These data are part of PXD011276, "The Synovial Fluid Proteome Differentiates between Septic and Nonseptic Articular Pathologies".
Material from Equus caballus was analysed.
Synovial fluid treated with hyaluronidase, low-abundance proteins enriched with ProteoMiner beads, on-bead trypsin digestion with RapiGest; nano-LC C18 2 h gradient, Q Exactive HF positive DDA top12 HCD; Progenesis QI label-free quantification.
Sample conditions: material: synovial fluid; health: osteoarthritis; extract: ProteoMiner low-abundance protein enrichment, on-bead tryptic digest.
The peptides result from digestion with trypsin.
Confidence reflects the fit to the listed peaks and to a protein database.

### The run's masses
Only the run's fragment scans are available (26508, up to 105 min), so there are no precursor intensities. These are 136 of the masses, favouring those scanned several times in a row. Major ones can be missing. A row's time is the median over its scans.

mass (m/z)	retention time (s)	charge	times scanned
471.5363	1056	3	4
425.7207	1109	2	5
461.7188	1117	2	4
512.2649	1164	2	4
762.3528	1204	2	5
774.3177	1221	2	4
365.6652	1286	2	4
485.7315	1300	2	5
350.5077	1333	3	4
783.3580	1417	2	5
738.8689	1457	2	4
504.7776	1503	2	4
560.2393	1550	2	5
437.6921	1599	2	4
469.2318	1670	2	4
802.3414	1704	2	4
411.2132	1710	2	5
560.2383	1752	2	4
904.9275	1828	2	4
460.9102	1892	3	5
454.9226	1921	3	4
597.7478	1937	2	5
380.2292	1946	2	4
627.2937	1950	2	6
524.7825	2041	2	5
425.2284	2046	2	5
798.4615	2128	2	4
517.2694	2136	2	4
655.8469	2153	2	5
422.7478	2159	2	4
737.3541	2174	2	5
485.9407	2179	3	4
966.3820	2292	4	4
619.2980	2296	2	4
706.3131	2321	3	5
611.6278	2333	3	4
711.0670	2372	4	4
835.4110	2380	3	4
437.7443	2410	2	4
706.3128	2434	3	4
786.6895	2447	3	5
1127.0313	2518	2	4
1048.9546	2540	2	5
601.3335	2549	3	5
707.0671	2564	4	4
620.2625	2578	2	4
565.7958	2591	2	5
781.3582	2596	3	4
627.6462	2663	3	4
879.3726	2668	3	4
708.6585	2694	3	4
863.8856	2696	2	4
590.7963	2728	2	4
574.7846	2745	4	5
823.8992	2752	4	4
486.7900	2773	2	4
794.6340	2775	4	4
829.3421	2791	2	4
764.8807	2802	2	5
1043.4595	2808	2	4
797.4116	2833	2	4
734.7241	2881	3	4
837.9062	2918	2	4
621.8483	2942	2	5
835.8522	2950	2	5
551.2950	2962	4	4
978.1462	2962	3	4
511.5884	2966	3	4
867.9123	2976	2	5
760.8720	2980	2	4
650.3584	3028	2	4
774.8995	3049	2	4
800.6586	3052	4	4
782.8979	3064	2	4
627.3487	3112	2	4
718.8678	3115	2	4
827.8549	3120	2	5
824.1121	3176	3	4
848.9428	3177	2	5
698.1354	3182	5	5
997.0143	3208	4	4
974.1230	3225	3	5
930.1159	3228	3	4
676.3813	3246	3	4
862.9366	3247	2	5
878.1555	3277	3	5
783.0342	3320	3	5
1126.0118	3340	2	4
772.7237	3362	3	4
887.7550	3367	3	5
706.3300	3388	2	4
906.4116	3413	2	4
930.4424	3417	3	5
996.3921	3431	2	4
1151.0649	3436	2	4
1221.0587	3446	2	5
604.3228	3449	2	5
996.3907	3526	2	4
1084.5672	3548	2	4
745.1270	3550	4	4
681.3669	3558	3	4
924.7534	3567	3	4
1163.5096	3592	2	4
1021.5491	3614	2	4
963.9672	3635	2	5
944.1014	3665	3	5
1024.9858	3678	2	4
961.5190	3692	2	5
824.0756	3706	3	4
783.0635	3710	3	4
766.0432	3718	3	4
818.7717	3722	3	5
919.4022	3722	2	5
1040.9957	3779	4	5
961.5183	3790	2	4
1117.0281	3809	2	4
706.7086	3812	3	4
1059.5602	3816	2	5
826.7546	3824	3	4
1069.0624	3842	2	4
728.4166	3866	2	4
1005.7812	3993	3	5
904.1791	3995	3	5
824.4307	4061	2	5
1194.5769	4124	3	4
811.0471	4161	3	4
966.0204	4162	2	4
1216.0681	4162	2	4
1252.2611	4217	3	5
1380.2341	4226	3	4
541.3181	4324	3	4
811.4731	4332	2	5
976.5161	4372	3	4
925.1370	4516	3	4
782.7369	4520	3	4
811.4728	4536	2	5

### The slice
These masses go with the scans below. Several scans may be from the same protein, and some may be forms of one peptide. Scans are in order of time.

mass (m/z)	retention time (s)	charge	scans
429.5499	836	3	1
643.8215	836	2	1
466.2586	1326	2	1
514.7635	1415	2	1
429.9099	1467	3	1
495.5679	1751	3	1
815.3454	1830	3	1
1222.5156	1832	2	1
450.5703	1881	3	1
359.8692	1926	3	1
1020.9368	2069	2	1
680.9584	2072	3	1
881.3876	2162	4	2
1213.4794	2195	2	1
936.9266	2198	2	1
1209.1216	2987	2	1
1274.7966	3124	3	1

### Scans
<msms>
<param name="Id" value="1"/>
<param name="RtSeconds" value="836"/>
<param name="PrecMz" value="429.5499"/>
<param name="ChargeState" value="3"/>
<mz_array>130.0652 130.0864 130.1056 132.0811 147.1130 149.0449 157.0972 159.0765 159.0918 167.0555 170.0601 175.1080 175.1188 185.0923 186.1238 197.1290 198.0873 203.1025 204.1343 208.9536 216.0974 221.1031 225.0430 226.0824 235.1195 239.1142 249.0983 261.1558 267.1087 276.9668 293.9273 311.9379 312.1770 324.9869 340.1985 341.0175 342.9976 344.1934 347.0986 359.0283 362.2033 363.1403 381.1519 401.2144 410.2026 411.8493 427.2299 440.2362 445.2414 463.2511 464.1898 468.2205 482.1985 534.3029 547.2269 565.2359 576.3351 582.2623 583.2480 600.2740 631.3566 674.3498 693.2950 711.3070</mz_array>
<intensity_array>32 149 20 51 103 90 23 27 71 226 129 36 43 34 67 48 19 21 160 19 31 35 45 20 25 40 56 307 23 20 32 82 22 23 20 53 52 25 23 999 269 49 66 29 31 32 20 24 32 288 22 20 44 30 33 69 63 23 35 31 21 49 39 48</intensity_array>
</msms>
Peptide: NEHTTQITTGGK, high
Source protein: Vitamin K-dependent protein S (PROS1, A0A3Q2HAN3)
Matched peaks:
* 130.0864 = y1-NH3
* 147.1130 = y1
* 186.1238 = y2-H2O
* 204.1343 = y2
* 216.0974 = a2
* 226.0824 = b2-H2O
* 261.1558 = y3
* 344.1934 = y4-H2O
* 362.2033 = y4
* 363.1403 = b3-H2O
* 381.1519 = b3
* 445.2414 = y5-H2O
* 463.2511 = y5
* 464.1898 = b4-H2O
* 468.2205 = int(HTTQ)
* 482.1985 = b4
* 565.2359 = b5-H2O
* 576.3351 = y6
* 583.2480 = b5
* 693.2950 = b6-H2O
* 711.3070 = b6

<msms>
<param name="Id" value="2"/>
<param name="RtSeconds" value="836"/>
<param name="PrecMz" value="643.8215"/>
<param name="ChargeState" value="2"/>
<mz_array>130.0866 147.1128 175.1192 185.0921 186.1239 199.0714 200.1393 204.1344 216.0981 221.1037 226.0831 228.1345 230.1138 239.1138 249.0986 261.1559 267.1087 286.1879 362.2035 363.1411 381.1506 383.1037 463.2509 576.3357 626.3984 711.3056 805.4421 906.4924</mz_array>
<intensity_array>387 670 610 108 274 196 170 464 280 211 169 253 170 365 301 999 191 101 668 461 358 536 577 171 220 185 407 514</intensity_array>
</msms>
The same neutral mass as scan 1, at another charge and at about the same time. Shared peaks include scan 1's b3, b6, y1, y2, y3, y4, y5 and y6.
Peptide: NEHTTQITTGGK, high
Source protein: Vitamin K-dependent protein S (PROS1, A0A3Q2HAN3)
Matched peaks:
* 130.0866 = y1-NH3
* 147.1128 = y1
* 186.1239 = y2-H2O
* 204.1344 = y2
* 216.0981 = a2
* 221.1037 = int(HT-H2O)
* 226.0831 = b2-H2O
* 230.1138 = int(TQ)
* 239.1138 = int(HT)
* 249.0986 = int(EH-H2O)
* 261.1559 = y3
* 267.1087 = int(EH)
* 362.2035 = y4
* 363.1411 = b3-H2O
* 381.1506 = b3
* 463.2509 = y5
* 576.3357 = y6
* 711.3056 = b6
* 805.4421 = y8
* 906.4924 = y9

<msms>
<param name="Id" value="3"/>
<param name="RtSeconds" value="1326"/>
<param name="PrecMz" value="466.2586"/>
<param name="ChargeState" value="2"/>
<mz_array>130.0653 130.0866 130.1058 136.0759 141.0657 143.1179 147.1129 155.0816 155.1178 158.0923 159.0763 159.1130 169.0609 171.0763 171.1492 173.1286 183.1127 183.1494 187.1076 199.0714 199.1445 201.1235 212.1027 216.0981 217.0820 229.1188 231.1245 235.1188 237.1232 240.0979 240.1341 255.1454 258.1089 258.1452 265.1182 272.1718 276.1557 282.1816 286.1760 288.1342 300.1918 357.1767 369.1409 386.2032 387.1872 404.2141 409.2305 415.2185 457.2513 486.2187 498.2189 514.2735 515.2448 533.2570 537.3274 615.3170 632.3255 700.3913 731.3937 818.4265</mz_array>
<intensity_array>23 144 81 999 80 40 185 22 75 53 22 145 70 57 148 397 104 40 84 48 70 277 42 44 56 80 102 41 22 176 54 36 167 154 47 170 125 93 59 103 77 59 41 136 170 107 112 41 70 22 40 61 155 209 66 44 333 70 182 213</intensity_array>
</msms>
Peptide: LSVVEQEK, high
Source protein: phosphopyruvate hydratase (ENO1, A0A3Q2IEM4)
Matched peaks:
* 130.0866 = y1-NH3
* 147.1129 = y1
* 159.1130 = int(SV-CO)
* 171.1492 = int(VV-CO)
* 173.1286 = a2
* 183.1127 = b2-H2O
* 187.1076 = int(SV)
* 199.1445 = int(VV)
* 201.1235 = b2
* 229.1188 = int(VE)
* 240.0979 = int(EQ-H2O)
* 258.1089 = int(EQ)
* 258.1452 = y2-H2O
* 276.1557 = y2
* 282.1816 = b3-H2O
* 286.1760 = int(SVV)
* 300.1918 = b3
* 357.1767 = int(VEQ)
* 386.2032 = y3-H2O
* 387.1872 = y3-NH3
* 404.2141 = y3
* 415.2185 = int(SVVE)
* 457.2513 = precursor-H2O++
* 486.2187 = int(VEQE)
* 515.2448 = y4-H2O
* 533.2570 = y4
* 632.3255 = y5
* 731.3937 = y6
* 818.4265 = y7

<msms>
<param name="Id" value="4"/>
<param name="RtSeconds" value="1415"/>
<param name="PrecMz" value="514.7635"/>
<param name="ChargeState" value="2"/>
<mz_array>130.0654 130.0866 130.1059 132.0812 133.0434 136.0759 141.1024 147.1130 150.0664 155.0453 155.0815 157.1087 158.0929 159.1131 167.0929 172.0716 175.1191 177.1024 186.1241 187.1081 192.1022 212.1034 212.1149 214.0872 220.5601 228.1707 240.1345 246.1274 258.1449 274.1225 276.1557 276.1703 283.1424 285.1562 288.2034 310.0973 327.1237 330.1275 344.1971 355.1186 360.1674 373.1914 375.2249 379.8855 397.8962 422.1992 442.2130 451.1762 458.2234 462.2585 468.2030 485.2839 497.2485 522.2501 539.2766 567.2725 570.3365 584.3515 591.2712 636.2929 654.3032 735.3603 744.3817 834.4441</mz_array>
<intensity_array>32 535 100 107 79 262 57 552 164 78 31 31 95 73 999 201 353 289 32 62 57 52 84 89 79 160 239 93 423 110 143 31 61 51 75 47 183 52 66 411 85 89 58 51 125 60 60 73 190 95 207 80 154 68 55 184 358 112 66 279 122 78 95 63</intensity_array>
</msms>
Peptide: [Carbamidomethyl]-HC[Carbamidomethyl]LVSVEK, medium; alternatively H[Carbamidomethyl]C[Carbamidomethyl]LVSVEK, very low
Source protein: Vitamin K-dependent protein S (PROS1, A0A3Q2HAN3)
Matched peaks under the best match:
* 130.0866 = y1-NH3
* 133.0434 = C(cam) immonium
* 147.1130 = y1
* 159.1131 = int(VS-CO)
* 167.0929 = a1
* 187.1081 = int(VS)
* 246.1274 = int(C[Carbamidomethyl]L-CO)
* 258.1449 = y2-H2O
* 274.1225 = int(C[Carbamidomethyl]L)
* 276.1557 = y2
* 327.1237 = a2
* 355.1186 = b2
* 373.1914 = int(C[Carbamidomethyl]LV)
* 375.2249 = y3
* 462.2585 = y4
* 468.2030 = b3
* 539.2766 = a4
* 567.2725 = b4
* 636.2929 = b5-H2O
* 654.3032 = b5
* 735.3603 = b6-H2O
* 834.4441 = y7

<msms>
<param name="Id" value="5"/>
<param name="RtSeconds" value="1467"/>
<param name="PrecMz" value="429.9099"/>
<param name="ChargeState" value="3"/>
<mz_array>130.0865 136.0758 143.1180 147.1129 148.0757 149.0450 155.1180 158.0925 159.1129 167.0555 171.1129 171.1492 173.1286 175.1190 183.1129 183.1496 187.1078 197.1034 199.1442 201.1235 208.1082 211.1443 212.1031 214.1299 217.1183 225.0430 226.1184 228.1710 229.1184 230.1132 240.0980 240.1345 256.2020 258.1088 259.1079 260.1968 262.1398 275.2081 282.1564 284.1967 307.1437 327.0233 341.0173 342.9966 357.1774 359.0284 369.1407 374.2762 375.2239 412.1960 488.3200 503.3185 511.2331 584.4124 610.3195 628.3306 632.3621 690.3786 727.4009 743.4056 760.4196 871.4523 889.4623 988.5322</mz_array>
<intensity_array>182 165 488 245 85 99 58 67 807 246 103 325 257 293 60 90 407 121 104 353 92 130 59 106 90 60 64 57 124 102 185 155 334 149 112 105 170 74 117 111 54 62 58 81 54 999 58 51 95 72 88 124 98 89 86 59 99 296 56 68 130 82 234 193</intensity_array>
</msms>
Compared with scan 3, the neutral mass is about 356.21 Da heavier. Shared peaks include scan 3's b2 and y1. Shifted by that mass: that scan's y2 to 632.3621 (y5 here), y3 to 760.4196 (y6 here), y4 to 889.4623 (y7 here), y5 to 988.5322 (y8 here).
Peptide: LSVVEQEKIDK, high
Source protein: phosphopyruvate hydratase (ENO1, A0A3Q2IEM4)
Matched peaks:
* 130.0865 = y1-NH3
* 147.1129 = y1
* 173.1286 = a2
* 183.1129 = b2-H2O
* 201.1235 = b2
* 262.1398 = y2
* 357.1774 = int(VEQ)
* 375.2239 = y3
* 503.3185 = y4
* 632.3621 = y5
* 760.4196 = y6
* 871.4523 = y7-H2O
* 889.4623 = y7
* 988.5322 = y8

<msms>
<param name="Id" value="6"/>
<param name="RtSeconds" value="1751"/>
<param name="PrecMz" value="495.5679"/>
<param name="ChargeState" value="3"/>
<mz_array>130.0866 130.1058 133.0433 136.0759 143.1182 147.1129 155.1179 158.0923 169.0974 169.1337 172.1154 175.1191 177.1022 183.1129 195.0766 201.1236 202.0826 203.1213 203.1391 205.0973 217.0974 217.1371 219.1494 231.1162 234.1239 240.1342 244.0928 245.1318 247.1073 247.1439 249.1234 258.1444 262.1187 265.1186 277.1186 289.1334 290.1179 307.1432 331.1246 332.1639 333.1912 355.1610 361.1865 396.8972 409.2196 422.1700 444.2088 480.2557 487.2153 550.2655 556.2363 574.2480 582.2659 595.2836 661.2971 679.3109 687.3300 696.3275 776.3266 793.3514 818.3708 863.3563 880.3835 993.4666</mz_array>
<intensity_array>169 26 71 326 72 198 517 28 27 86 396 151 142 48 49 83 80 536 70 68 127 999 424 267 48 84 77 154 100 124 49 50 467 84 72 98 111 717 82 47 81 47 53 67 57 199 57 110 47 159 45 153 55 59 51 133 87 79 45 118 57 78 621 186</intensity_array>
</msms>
Peptide: GGFVMLSNEKDC[Carbamidomethyl]K, high
Source protein: Vitamin K-dependent protein S (PROS1, A0A3Q2HAN3)
Matched peaks:
* 130.0866 = y1-NH3
* 133.0433 = C(cam) immonium
* 147.1129 = y1
* 234.1239 = a3
* 262.1187 = b3
* 289.1334 = y2-H2O
* 290.1179 = y2-NH3
* 307.1432 = y2
* 331.1246 = int(SNE)
* 332.1639 = int(MLS)
* 333.1912 = a4
* 361.1865 = b4
* 422.1700 = y3
* 444.2088 = int(LSNE)
* 487.2153 = int(NEKD)
* 550.2655 = y4
* 661.2971 = y5-H2O
* 679.3109 = y5
* 776.3266 = y6-NH3
* 793.3514 = y6
* 863.3563 = y7-NH3
* 880.3835 = y7
* 993.4666 = y8

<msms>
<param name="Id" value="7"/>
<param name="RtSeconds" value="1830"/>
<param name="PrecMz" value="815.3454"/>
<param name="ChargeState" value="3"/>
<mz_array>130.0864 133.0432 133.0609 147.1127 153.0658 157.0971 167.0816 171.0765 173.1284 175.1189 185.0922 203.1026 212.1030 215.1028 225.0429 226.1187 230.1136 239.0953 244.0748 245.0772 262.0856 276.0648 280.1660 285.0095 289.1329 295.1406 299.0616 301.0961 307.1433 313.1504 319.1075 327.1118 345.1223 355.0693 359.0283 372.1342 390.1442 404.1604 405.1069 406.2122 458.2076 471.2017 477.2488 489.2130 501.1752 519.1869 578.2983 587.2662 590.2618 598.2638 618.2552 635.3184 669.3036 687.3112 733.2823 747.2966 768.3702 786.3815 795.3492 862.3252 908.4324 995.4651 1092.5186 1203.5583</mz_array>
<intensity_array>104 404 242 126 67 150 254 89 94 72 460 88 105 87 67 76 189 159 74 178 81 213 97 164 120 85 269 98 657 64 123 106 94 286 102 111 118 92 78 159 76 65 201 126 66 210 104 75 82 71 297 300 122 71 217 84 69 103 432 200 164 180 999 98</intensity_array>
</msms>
Peptide: DC[Carbamidomethyl]KDVDEC[Carbamidomethyl]TTQPSIC[Carbamidomethyl]GTAVC[Carbamidomethyl]K, high
Source protein: Vitamin K-dependent protein S (PROS1, A0A3Q2HAN3)
Matched peaks:
* 130.0864 = y1-NH3
* 133.0432 = C(cam) immonium
* 147.1127 = y1
* 157.0971 = int(PS-CO)
* 167.0816 = int(PS-H2O)
* 185.0922 = int(PS)
* 203.1026 = int(TT)
* 212.1030 = int(TQ-H2O)
* 215.1028 = int(DV)
* 226.1187 = int(QP)
* 230.1136 = int(TQ)
* 244.0748 = int(C[Carbamidomethyl]T-H2O)
* 245.0772 = int(DE)
* 262.0856 = int(C[Carbamidomethyl]T)
* 276.0648 = b2
* 289.1329 = y2-H2O
* 295.1406 = int(QPS-H2O)
* 301.0961 = int(C[Carbamidomethyl]GT-H2O)
* 307.1433 = y2
* 313.1504 = int(QPS)
* 319.1075 = int(C[Carbamidomethyl]GT)
* 390.1442 = int(C[Carbamidomethyl]GTA)
* 404.1604 = b3
* 405.1069 = int(DEC[Carbamidomethyl])
* 406.2122 = y3
* 458.2076 = int(PSIC[Carbamidomethyl])
* 477.2488 = y4
* 501.1752 = b4-H2O
* 519.1869 = b4
* 578.2983 = y5
* 590.2618 = a5
* 618.2552 = b5
* 635.3184 = y6
* 733.2823 = b6
* 795.3492 = y7
* 862.3252 = b7
* 908.4324 = y8
* 995.4651 = y9
* 1092.5186 = y10
* 1203.5583 = y11-NH3

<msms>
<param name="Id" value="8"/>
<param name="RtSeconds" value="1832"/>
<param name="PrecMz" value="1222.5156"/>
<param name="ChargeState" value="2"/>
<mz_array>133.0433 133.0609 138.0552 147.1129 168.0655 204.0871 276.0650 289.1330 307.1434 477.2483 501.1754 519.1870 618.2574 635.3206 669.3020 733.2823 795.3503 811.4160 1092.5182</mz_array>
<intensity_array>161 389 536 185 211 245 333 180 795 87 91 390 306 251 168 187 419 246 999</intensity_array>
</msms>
Same neutral mass as scan 7, in a different charge state and at about the same time. Shared peaks include that scan's b5, b6, y1, y2, y4, y6, y7 and y10.
Peptide: DC[Carbamidomethyl]KDVDEC[Carbamidomethyl]TTQPSIC[Carbamidomethyl]GTAVC[Carbamidomethyl]K, high
Source protein: Vitamin K-dependent protein S (PROS1, A0A3Q2HAN3)
Matched peaks:
* 133.0433 = C(cam) immonium
* 147.1129 = y1
* 276.0650 = b2
* 289.1330 = y2-H2O
* 307.1434 = y2
* 477.2483 = y4
* 501.1754 = b4-H2O
* 519.1870 = b4
* 618.2574 = b5
* 635.3206 = y6
* 733.2823 = b6
* 795.3503 = y7
* 1092.5182 = y10

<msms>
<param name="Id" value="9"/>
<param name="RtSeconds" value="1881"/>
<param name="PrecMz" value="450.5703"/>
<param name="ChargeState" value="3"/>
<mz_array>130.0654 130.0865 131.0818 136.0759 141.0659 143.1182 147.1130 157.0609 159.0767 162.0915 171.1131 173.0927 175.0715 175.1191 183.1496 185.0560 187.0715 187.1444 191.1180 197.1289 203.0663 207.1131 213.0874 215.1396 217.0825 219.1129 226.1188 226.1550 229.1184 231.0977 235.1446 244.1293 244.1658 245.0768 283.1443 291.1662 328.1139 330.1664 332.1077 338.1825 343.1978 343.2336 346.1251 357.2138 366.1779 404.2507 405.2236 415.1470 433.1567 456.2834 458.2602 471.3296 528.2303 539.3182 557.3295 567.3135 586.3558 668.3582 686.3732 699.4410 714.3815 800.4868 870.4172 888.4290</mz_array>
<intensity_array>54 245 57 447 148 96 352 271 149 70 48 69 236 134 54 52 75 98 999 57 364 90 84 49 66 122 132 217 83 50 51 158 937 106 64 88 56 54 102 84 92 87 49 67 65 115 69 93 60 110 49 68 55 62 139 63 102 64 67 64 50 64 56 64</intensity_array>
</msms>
Peptide: AFSDETLDKVPK, high
Source protein: Spondin-1 (SPON1, A0A9L0RRE8)
Matched peaks:
* 130.0865 = y1-NH3
* 147.1130 = y1
* 191.1180 = a2
* 219.1129 = b2
* 226.1550 = y2-H2O
* 244.1658 = y2
* 328.1139 = int(DET-H2O)
* 330.1664 = int(TLD)
* 332.1077 = int(SDE)
* 343.1978 = int(DKV)
* 343.2336 = y3
* 346.1251 = int(DET)
* 357.2138 = int(LDK)
* 433.1567 = int(SDET)
* 456.2834 = int(LDKV)
* 458.2602 = int(TLDK)
* 471.3296 = y4
* 586.3558 = y5
* 699.4410 = y6
* 800.4868 = y7

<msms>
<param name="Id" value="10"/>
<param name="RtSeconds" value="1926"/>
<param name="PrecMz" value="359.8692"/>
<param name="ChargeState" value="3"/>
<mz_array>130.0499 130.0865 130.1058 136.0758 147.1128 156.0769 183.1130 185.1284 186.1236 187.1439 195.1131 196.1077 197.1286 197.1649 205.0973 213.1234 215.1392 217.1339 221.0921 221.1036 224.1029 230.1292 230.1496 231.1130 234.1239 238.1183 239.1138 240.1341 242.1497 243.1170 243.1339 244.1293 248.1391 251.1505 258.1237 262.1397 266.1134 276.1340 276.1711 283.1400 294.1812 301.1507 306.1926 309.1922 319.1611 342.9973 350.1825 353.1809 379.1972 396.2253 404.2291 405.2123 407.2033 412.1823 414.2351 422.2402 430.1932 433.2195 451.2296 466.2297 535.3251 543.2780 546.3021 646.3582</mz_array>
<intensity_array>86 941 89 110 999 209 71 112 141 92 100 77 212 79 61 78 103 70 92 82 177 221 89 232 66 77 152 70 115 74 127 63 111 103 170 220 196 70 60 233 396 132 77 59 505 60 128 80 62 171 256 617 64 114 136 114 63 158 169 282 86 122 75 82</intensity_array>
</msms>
Peptide: DGKIEIQFK, high
Source protein: Vitamin K-dependent protein S (PROS1, A0A3Q2HAN3)
Matched peaks:
* 130.0865 = y1-NH3
* 147.1128 = y1
* 276.1711 = y2-H2O
* 283.1400 = b3-H2O
* 294.1812 = y2
* 301.1507 = b3
* 396.2253 = b4-H2O
* 404.2291 = y3-H2O
* 405.2123 = y3-NH3
* 414.2351 = b4
* 422.2402 = y3
* 535.3251 = y4
* 543.2780 = b5
* 646.3582 = y5-H2O

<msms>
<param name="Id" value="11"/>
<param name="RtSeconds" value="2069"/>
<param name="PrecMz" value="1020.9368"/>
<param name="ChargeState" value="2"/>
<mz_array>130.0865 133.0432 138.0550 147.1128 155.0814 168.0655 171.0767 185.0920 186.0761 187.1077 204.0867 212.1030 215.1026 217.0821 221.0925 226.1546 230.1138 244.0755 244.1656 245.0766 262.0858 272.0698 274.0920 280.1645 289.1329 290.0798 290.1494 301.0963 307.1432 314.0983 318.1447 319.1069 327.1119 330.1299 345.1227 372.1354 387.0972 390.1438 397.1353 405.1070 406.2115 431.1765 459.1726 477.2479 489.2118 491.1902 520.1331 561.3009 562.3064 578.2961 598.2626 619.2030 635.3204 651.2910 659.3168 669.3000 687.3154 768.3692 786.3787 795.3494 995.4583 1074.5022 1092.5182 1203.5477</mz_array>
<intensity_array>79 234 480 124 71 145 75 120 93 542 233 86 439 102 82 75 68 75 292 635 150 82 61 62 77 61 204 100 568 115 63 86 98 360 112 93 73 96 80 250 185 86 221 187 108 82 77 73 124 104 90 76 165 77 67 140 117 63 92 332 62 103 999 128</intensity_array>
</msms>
Compared with scan 7, this peptide measures about 403.16 Da lighter. The peaks in common include scan 7's y2, y3, y4, y5, y6, y7, y9 and y10. Shifted by that mass: that scan's b5 to 215.1026 (b2 here), b6 to 330.1299 (b3 here), b7 to 459.1726 (b4 here).
Peptide: DVDEC[Carbamidomethyl]TTQPSIC[Carbamidomethyl]GTAVC[Carbamidomethyl]K, high
Source protein: Vitamin K-dependent protein S (PROS1, A0A3Q2HAN3)
Matched peaks:
* 130.0865 = y1-NH3
* 133.0432 = C(cam) immonium
* 147.1128 = y1
* 185.0920 = int(PS)
* 187.1077 = a2
* 212.1030 = int(TQ-H2O)
* 215.1026 = b2
* 217.0821 = int(DE-CO)
* 230.1138 = int(TQ)
* 244.0755 = int(C[Carbamidomethyl]T-H2O)
* 245.0766 = int(DE)
* 262.0858 = int(C[Carbamidomethyl]T)
* 272.0698 = int(EC[Carbamidomethyl]-H2O)
* 289.1329 = y2-H2O
* 290.0798 = int(EC[Carbamidomethyl])
* 301.0963 = int(C[Carbamidomethyl]GT-H2O)
* 307.1432 = y2
* 319.1069 = int(C[Carbamidomethyl]GT)
* 330.1299 = b3
* 387.0972 = int(DEC[Carbamidomethyl]-H2O)
* 390.1438 = int(C[Carbamidomethyl]GTA)
* 405.1070 = int(DEC[Carbamidomethyl])
* 406.2115 = y3
* 431.1765 = a4
* 459.1726 = b4
* 477.2479 = y4
* 491.1902 = int(C[Carbamidomethyl]TTQ)
* 578.2961 = y5
* 619.2030 = b5
* 635.3204 = y6
* 795.3494 = y7
* 995.4583 = y9
* 1074.5022 = y10-H2O
* 1092.5182 = y10
* 1203.5477 = y11-NH3

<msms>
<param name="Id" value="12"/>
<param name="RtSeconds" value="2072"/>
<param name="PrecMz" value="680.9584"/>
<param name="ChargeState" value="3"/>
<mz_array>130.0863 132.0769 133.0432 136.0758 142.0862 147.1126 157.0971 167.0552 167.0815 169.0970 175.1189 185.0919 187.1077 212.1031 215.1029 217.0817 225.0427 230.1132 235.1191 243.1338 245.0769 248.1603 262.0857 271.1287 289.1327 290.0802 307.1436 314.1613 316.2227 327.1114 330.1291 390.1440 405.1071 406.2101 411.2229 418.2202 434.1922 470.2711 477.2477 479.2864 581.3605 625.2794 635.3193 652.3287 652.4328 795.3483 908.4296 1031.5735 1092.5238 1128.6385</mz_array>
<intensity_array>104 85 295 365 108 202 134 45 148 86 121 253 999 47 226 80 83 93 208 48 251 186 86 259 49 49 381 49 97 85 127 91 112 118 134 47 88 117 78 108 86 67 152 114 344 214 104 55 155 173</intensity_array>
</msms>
Same neutral mass as scan 11, at another charge and at about the same time. The peaks in common include scan 11's b3, y1, y2, y3, y4, y6, y7 and y10.
Peptide: DVDEC[Carbamidomethyl]TTQPSIC[Carbamidomethyl]GTAVC[Carbamidomethyl]K, high
Source protein: Vitamin K-dependent protein S (PROS1, A0A3Q2HAN3)
Matched peaks:
* 130.0863 = y1-NH3
* 133.0432 = C(cam) immonium
* 147.1126 = y1
* 187.1077 = a2
* 212.1031 = int(GTA-H2O)
* 215.1029 = b2
* 230.1132 = int(GTA)
* 289.1327 = y2-H2O
* 307.1436 = y2
* 330.1291 = b3
* 390.1440 = int(C[Carbamidomethyl]GTA)
* 405.1071 = int(DEC[Carbamidomethyl])
* 406.2101 = y3
* 477.2477 = y4
* 635.3193 = y6
* 795.3483 = y7
* 908.4296 = y8
* 1092.5238 = y10

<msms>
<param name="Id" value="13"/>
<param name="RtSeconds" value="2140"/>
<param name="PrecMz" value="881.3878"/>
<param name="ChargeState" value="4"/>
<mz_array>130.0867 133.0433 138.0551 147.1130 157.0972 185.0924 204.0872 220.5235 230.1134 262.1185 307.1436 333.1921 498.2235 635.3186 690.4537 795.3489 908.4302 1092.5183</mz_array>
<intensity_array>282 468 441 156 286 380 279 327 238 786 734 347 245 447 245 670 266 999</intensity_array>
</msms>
Relative to scan 8, this peptide measures about 1078.51 Da heavier. Recurring here: scan 8's y1, y2, y6, y7 and y10.
Peptide: GGFVM[Oxidation]LSNEKDC[Carbamidomethyl]KDVDEC[Carbamidomethyl]TTQPSIC[Carbamidomethyl]GTAVC[Carbamidomethyl]K, low
Source protein: Vitamin K-dependent protein S (PROS1, A0A3Q2HAN3), if the peptide is right
Matched peaks:
* 130.0867 = y1-NH3
* 133.0433 = C(cam) immonium
* 147.1130 = y1
* 157.0972 = int(PS-CO)
* 185.0924 = int(PS)
* 230.1134 = int(TQ)
* 262.1185 = b3
* 307.1436 = y2
* 635.3186 = y6
* 795.3489 = y7
* 908.4302 = y8
* 1092.5183 = y10

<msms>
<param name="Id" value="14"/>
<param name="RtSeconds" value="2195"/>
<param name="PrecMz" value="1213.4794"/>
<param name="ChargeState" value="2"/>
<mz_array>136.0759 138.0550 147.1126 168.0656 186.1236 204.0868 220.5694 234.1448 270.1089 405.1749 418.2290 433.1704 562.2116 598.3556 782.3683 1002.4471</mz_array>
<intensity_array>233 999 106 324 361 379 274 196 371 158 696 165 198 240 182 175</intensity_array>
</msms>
Peptide: NVPGDYEC[Carbamidomethyl]EC[Carbamidomethyl]AEGYSYNPSSK, fairly high
Source protein: Vitamin K-dependent protein S (PROS1, A0A3Q2HAN3)
Matched peaks:
* 136.0759 = Y immonium
* 147.1126 = y1
* 186.1236 = a2
* 234.1448 = y2
* 270.1089 = int(PGD)
* 418.2290 = y4
* 433.1704 = int(PGDY)
* 562.2116 = int(PGDYE)
* 782.3683 = y7
* 1002.4471 = y9

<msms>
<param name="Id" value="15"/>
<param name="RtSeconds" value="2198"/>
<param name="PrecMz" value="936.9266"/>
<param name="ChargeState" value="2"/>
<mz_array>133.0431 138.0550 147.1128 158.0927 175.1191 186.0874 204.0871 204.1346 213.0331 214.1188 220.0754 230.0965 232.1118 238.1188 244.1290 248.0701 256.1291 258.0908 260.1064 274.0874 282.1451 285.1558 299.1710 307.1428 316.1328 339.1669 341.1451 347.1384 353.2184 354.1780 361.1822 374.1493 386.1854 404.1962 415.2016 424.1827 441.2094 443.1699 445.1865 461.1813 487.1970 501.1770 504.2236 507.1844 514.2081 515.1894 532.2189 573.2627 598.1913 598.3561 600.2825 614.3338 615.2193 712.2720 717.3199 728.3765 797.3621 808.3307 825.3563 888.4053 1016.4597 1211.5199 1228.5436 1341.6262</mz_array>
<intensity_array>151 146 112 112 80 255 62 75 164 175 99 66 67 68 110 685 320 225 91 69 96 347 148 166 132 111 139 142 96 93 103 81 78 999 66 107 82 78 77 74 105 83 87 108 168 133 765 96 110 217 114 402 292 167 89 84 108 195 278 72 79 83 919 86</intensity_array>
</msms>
Peptide: SC[Carbamidomethyl]VNAIPDQC[Carbamidomethyl]NPLPC[Carbamidomethyl]K, high
Source protein: Vitamin K-dependent protein S (PROS1, A0A3Q2HAN3)
Matched peaks:
* 133.0431 = C(cam) immonium
* 147.1128 = y1
* 158.0927 = int(NA-CO)
* 186.0874 = int(NA)
* 214.1188 = int(VN)
* 220.0754 = a2
* 230.0965 = int(PC[Carbamidomethyl]-CO)
* 232.1118 = int(C[Carbamidomethyl]V-CO)
* 248.0701 = b2
* 258.0908 = int(PC[Carbamidomethyl])
* 260.1064 = int(C[Carbamidomethyl]V)
* 285.1558 = int(VNA)
* 299.1710 = int(NAI)
* 307.1428 = y2
* 341.1451 = int(PDQ)
* 347.1384 = b3
* 374.1493 = int(C[Carbamidomethyl]VN)
* 386.1854 = y3-H2O
* 404.1962 = y3
* 443.1699 = b4-H2O
* 445.1865 = int(C[Carbamidomethyl]VNA)
* 461.1813 = b4
* 501.1770 = int(PDQC[Carbamidomethyl])
* 504.2236 = a5
* 514.2081 = b5-H2O
* 515.1894 = b5-NH3
* 532.2189 = b5
* 614.3338 = y5
* 615.2193 = int(PDQC[Carbamidomethyl]N)
* 712.2720 = int(PDQC[Carbamidomethyl]NP)
* 728.3765 = y6
* 888.4053 = y7
* 1016.4597 = y8
* 1211.5199 = y10-NH3
* 1228.5436 = y10
* 1341.6262 = y11

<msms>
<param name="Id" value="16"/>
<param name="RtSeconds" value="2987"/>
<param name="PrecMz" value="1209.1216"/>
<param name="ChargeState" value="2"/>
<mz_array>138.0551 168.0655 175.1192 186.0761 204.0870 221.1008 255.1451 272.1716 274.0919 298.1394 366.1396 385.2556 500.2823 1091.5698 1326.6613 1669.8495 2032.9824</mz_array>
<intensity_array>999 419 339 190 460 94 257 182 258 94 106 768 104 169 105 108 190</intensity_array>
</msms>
Peptide: DSLQVSTPLRNN[Deamidated]VIYSEDLPR, fairly high
Source protein: Vitamin K-dependent protein S (PROS1, A0A3Q2HAN3)
Matched peaks:
* 175.1192 = y1
* 255.1451 = y2-NH3
* 272.1716 = y2
* 298.1394 = b3-H2O
* 385.2556 = y3
* 500.2823 = y4
* 1091.5698 = y9
* 1326.6613 = b12
* 1669.8495 = y14-NH3
* 2032.9824 = b18

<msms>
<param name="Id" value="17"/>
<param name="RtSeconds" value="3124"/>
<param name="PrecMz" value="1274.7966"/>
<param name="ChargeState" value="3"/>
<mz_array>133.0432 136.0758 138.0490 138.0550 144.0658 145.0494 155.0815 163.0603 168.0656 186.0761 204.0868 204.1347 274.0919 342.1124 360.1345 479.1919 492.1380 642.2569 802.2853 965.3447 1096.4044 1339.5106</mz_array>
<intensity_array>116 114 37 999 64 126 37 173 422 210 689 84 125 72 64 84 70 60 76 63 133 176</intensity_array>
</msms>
Peptide: SC[Carbamidomethyl]EDVDEC[Carbamidomethyl]SENM[Oxidation]C[Carbamidomethyl]AQLC[Carbamidomethyl]VN[Deamidated]YPGGYYC[Carbamidomethyl]YC[Carbamidomethyl]DGK isolated at M+2, very low; alternatively SC[Carbamidomethyl]EDVDEC[Carbamidomethyl]SEN[Deamidated]M[Oxidation]C[Carbamidomethyl]AQLC[Carbamidomethyl]VNYPGGYYC[Carbamidomethyl]YC[Carbamidomethyl]DGK isolated at M+2, very low; alternatively SC[Carbamidomethyl]EDVDEC[Carbamidomethyl]SENM[Oxidation]C[Carbamidomethyl]AQLC[Carbamidomethyl]VNYPGGYYC[Carbamidomethyl]YC[Carbamidomethyl]DGK isolated at M+3, very low; alternatively SC[Carbamidomethyl]EDVDEC[Carbamidomethyl]SENM[Oxidation]C[Carbamidomethyl]AQ[Deamidated]LC[Carbamidomethyl]VNYPGGYYC[Carbamidomethyl]YC[Carbamidomethyl]DGK isolated at M+2, very low
Source protein: Vitamin K-dependent protein S (PROS1, A0A3Q2HAN3), if the peptide is right
Matched peaks under the best match:
* 133.0432 = C(cam) immonium
* 136.0758 = Y immonium
* 204.1347 = y2
* 479.1919 = y4
* 492.1380 = b4
* 642.2569 = y5
* 802.2853 = y6
* 965.3447 = y7
* 1339.5106 = y11

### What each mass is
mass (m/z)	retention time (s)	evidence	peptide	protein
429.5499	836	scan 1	NEHTTQITTGGK	PROS1
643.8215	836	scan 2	NEHTTQITTGGK	PROS1
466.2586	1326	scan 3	LSVVEQEK	ENO1
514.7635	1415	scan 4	[Carbamidomethyl]-HC[Carbamidomethyl]LVSVEK (site uncertain)	PROS1
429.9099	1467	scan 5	LSVVEQEKIDK	ENO1
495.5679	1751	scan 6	GGFVMLSNEKDC[Carbamidomethyl]K	PROS1
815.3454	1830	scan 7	DC[Carbamidomethyl]KDVDEC[Carbamidomethyl]TTQPSIC[Carbamidomethyl]GTAVC[Carbamidomethyl]K	PROS1
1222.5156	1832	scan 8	DC[Carbamidomethyl]KDVDEC[Carbamidomethyl]TTQPSIC[Carbamidomethyl]GTAVC[Carbamidomethyl]K	PROS1
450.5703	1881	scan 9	AFSDETLDKVPK	SPON1
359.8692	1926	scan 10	DGKIEIQFK	PROS1
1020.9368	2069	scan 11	DVDEC[Carbamidomethyl]TTQPSIC[Carbamidomethyl]GTAVC[Carbamidomethyl]K	PROS1
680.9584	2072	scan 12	DVDEC[Carbamidomethyl]TTQPSIC[Carbamidomethyl]GTAVC[Carbamidomethyl]K	PROS1
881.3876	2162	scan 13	GGFVM[Oxidation]LSNEKDC[Carbamidomethyl]KDVDEC[Carbamidomethyl]TTQPSIC[Carbamidomethyl]GTAVC[Carbamidomethyl]K (uncertain)	PROS1, if the peptide is right
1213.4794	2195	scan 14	NVPGDYEC[Carbamidomethyl]EC[Carbamidomethyl]AEGYSYNPSSK	PROS1
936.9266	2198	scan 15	SC[Carbamidomethyl]VNAIPDQC[Carbamidomethyl]NPLPC[Carbamidomethyl]K	PROS1
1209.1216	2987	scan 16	DSLQVSTPLRNN[Deamidated]VIYSEDLPR	PROS1
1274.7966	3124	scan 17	SC[Carbamidomethyl]EDVDEC[Carbamidomethyl]SENM[Oxidation]C[Carbamidomethyl]AQLC[Carbamidomethyl]VN[Deamidated]YPGGYYC[Carbamidomethyl]YC[Carbamidomethyl]DGK isolated at M+2 (only a guess)	PROS1, if the peptide is right

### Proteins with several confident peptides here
- Scans 1, 2, 4, 6, 7, 8, 10, 11, 12, 14, 15 and 16: 9 peptides of Vitamin K-dependent protein S (PROS1, A0A3Q2HAN3). These scans cover residues 349-364, 425-476, 593-613, 711-718 and 818-838 of its 912 residues. Scans 13 and 17 may belong here too.
- Scans 3 and 5: 2 peptides of phosphopyruvate hydratase (ENO1, A0A3Q2IEM4). These scans cover residues 205-215 of its 557 residues.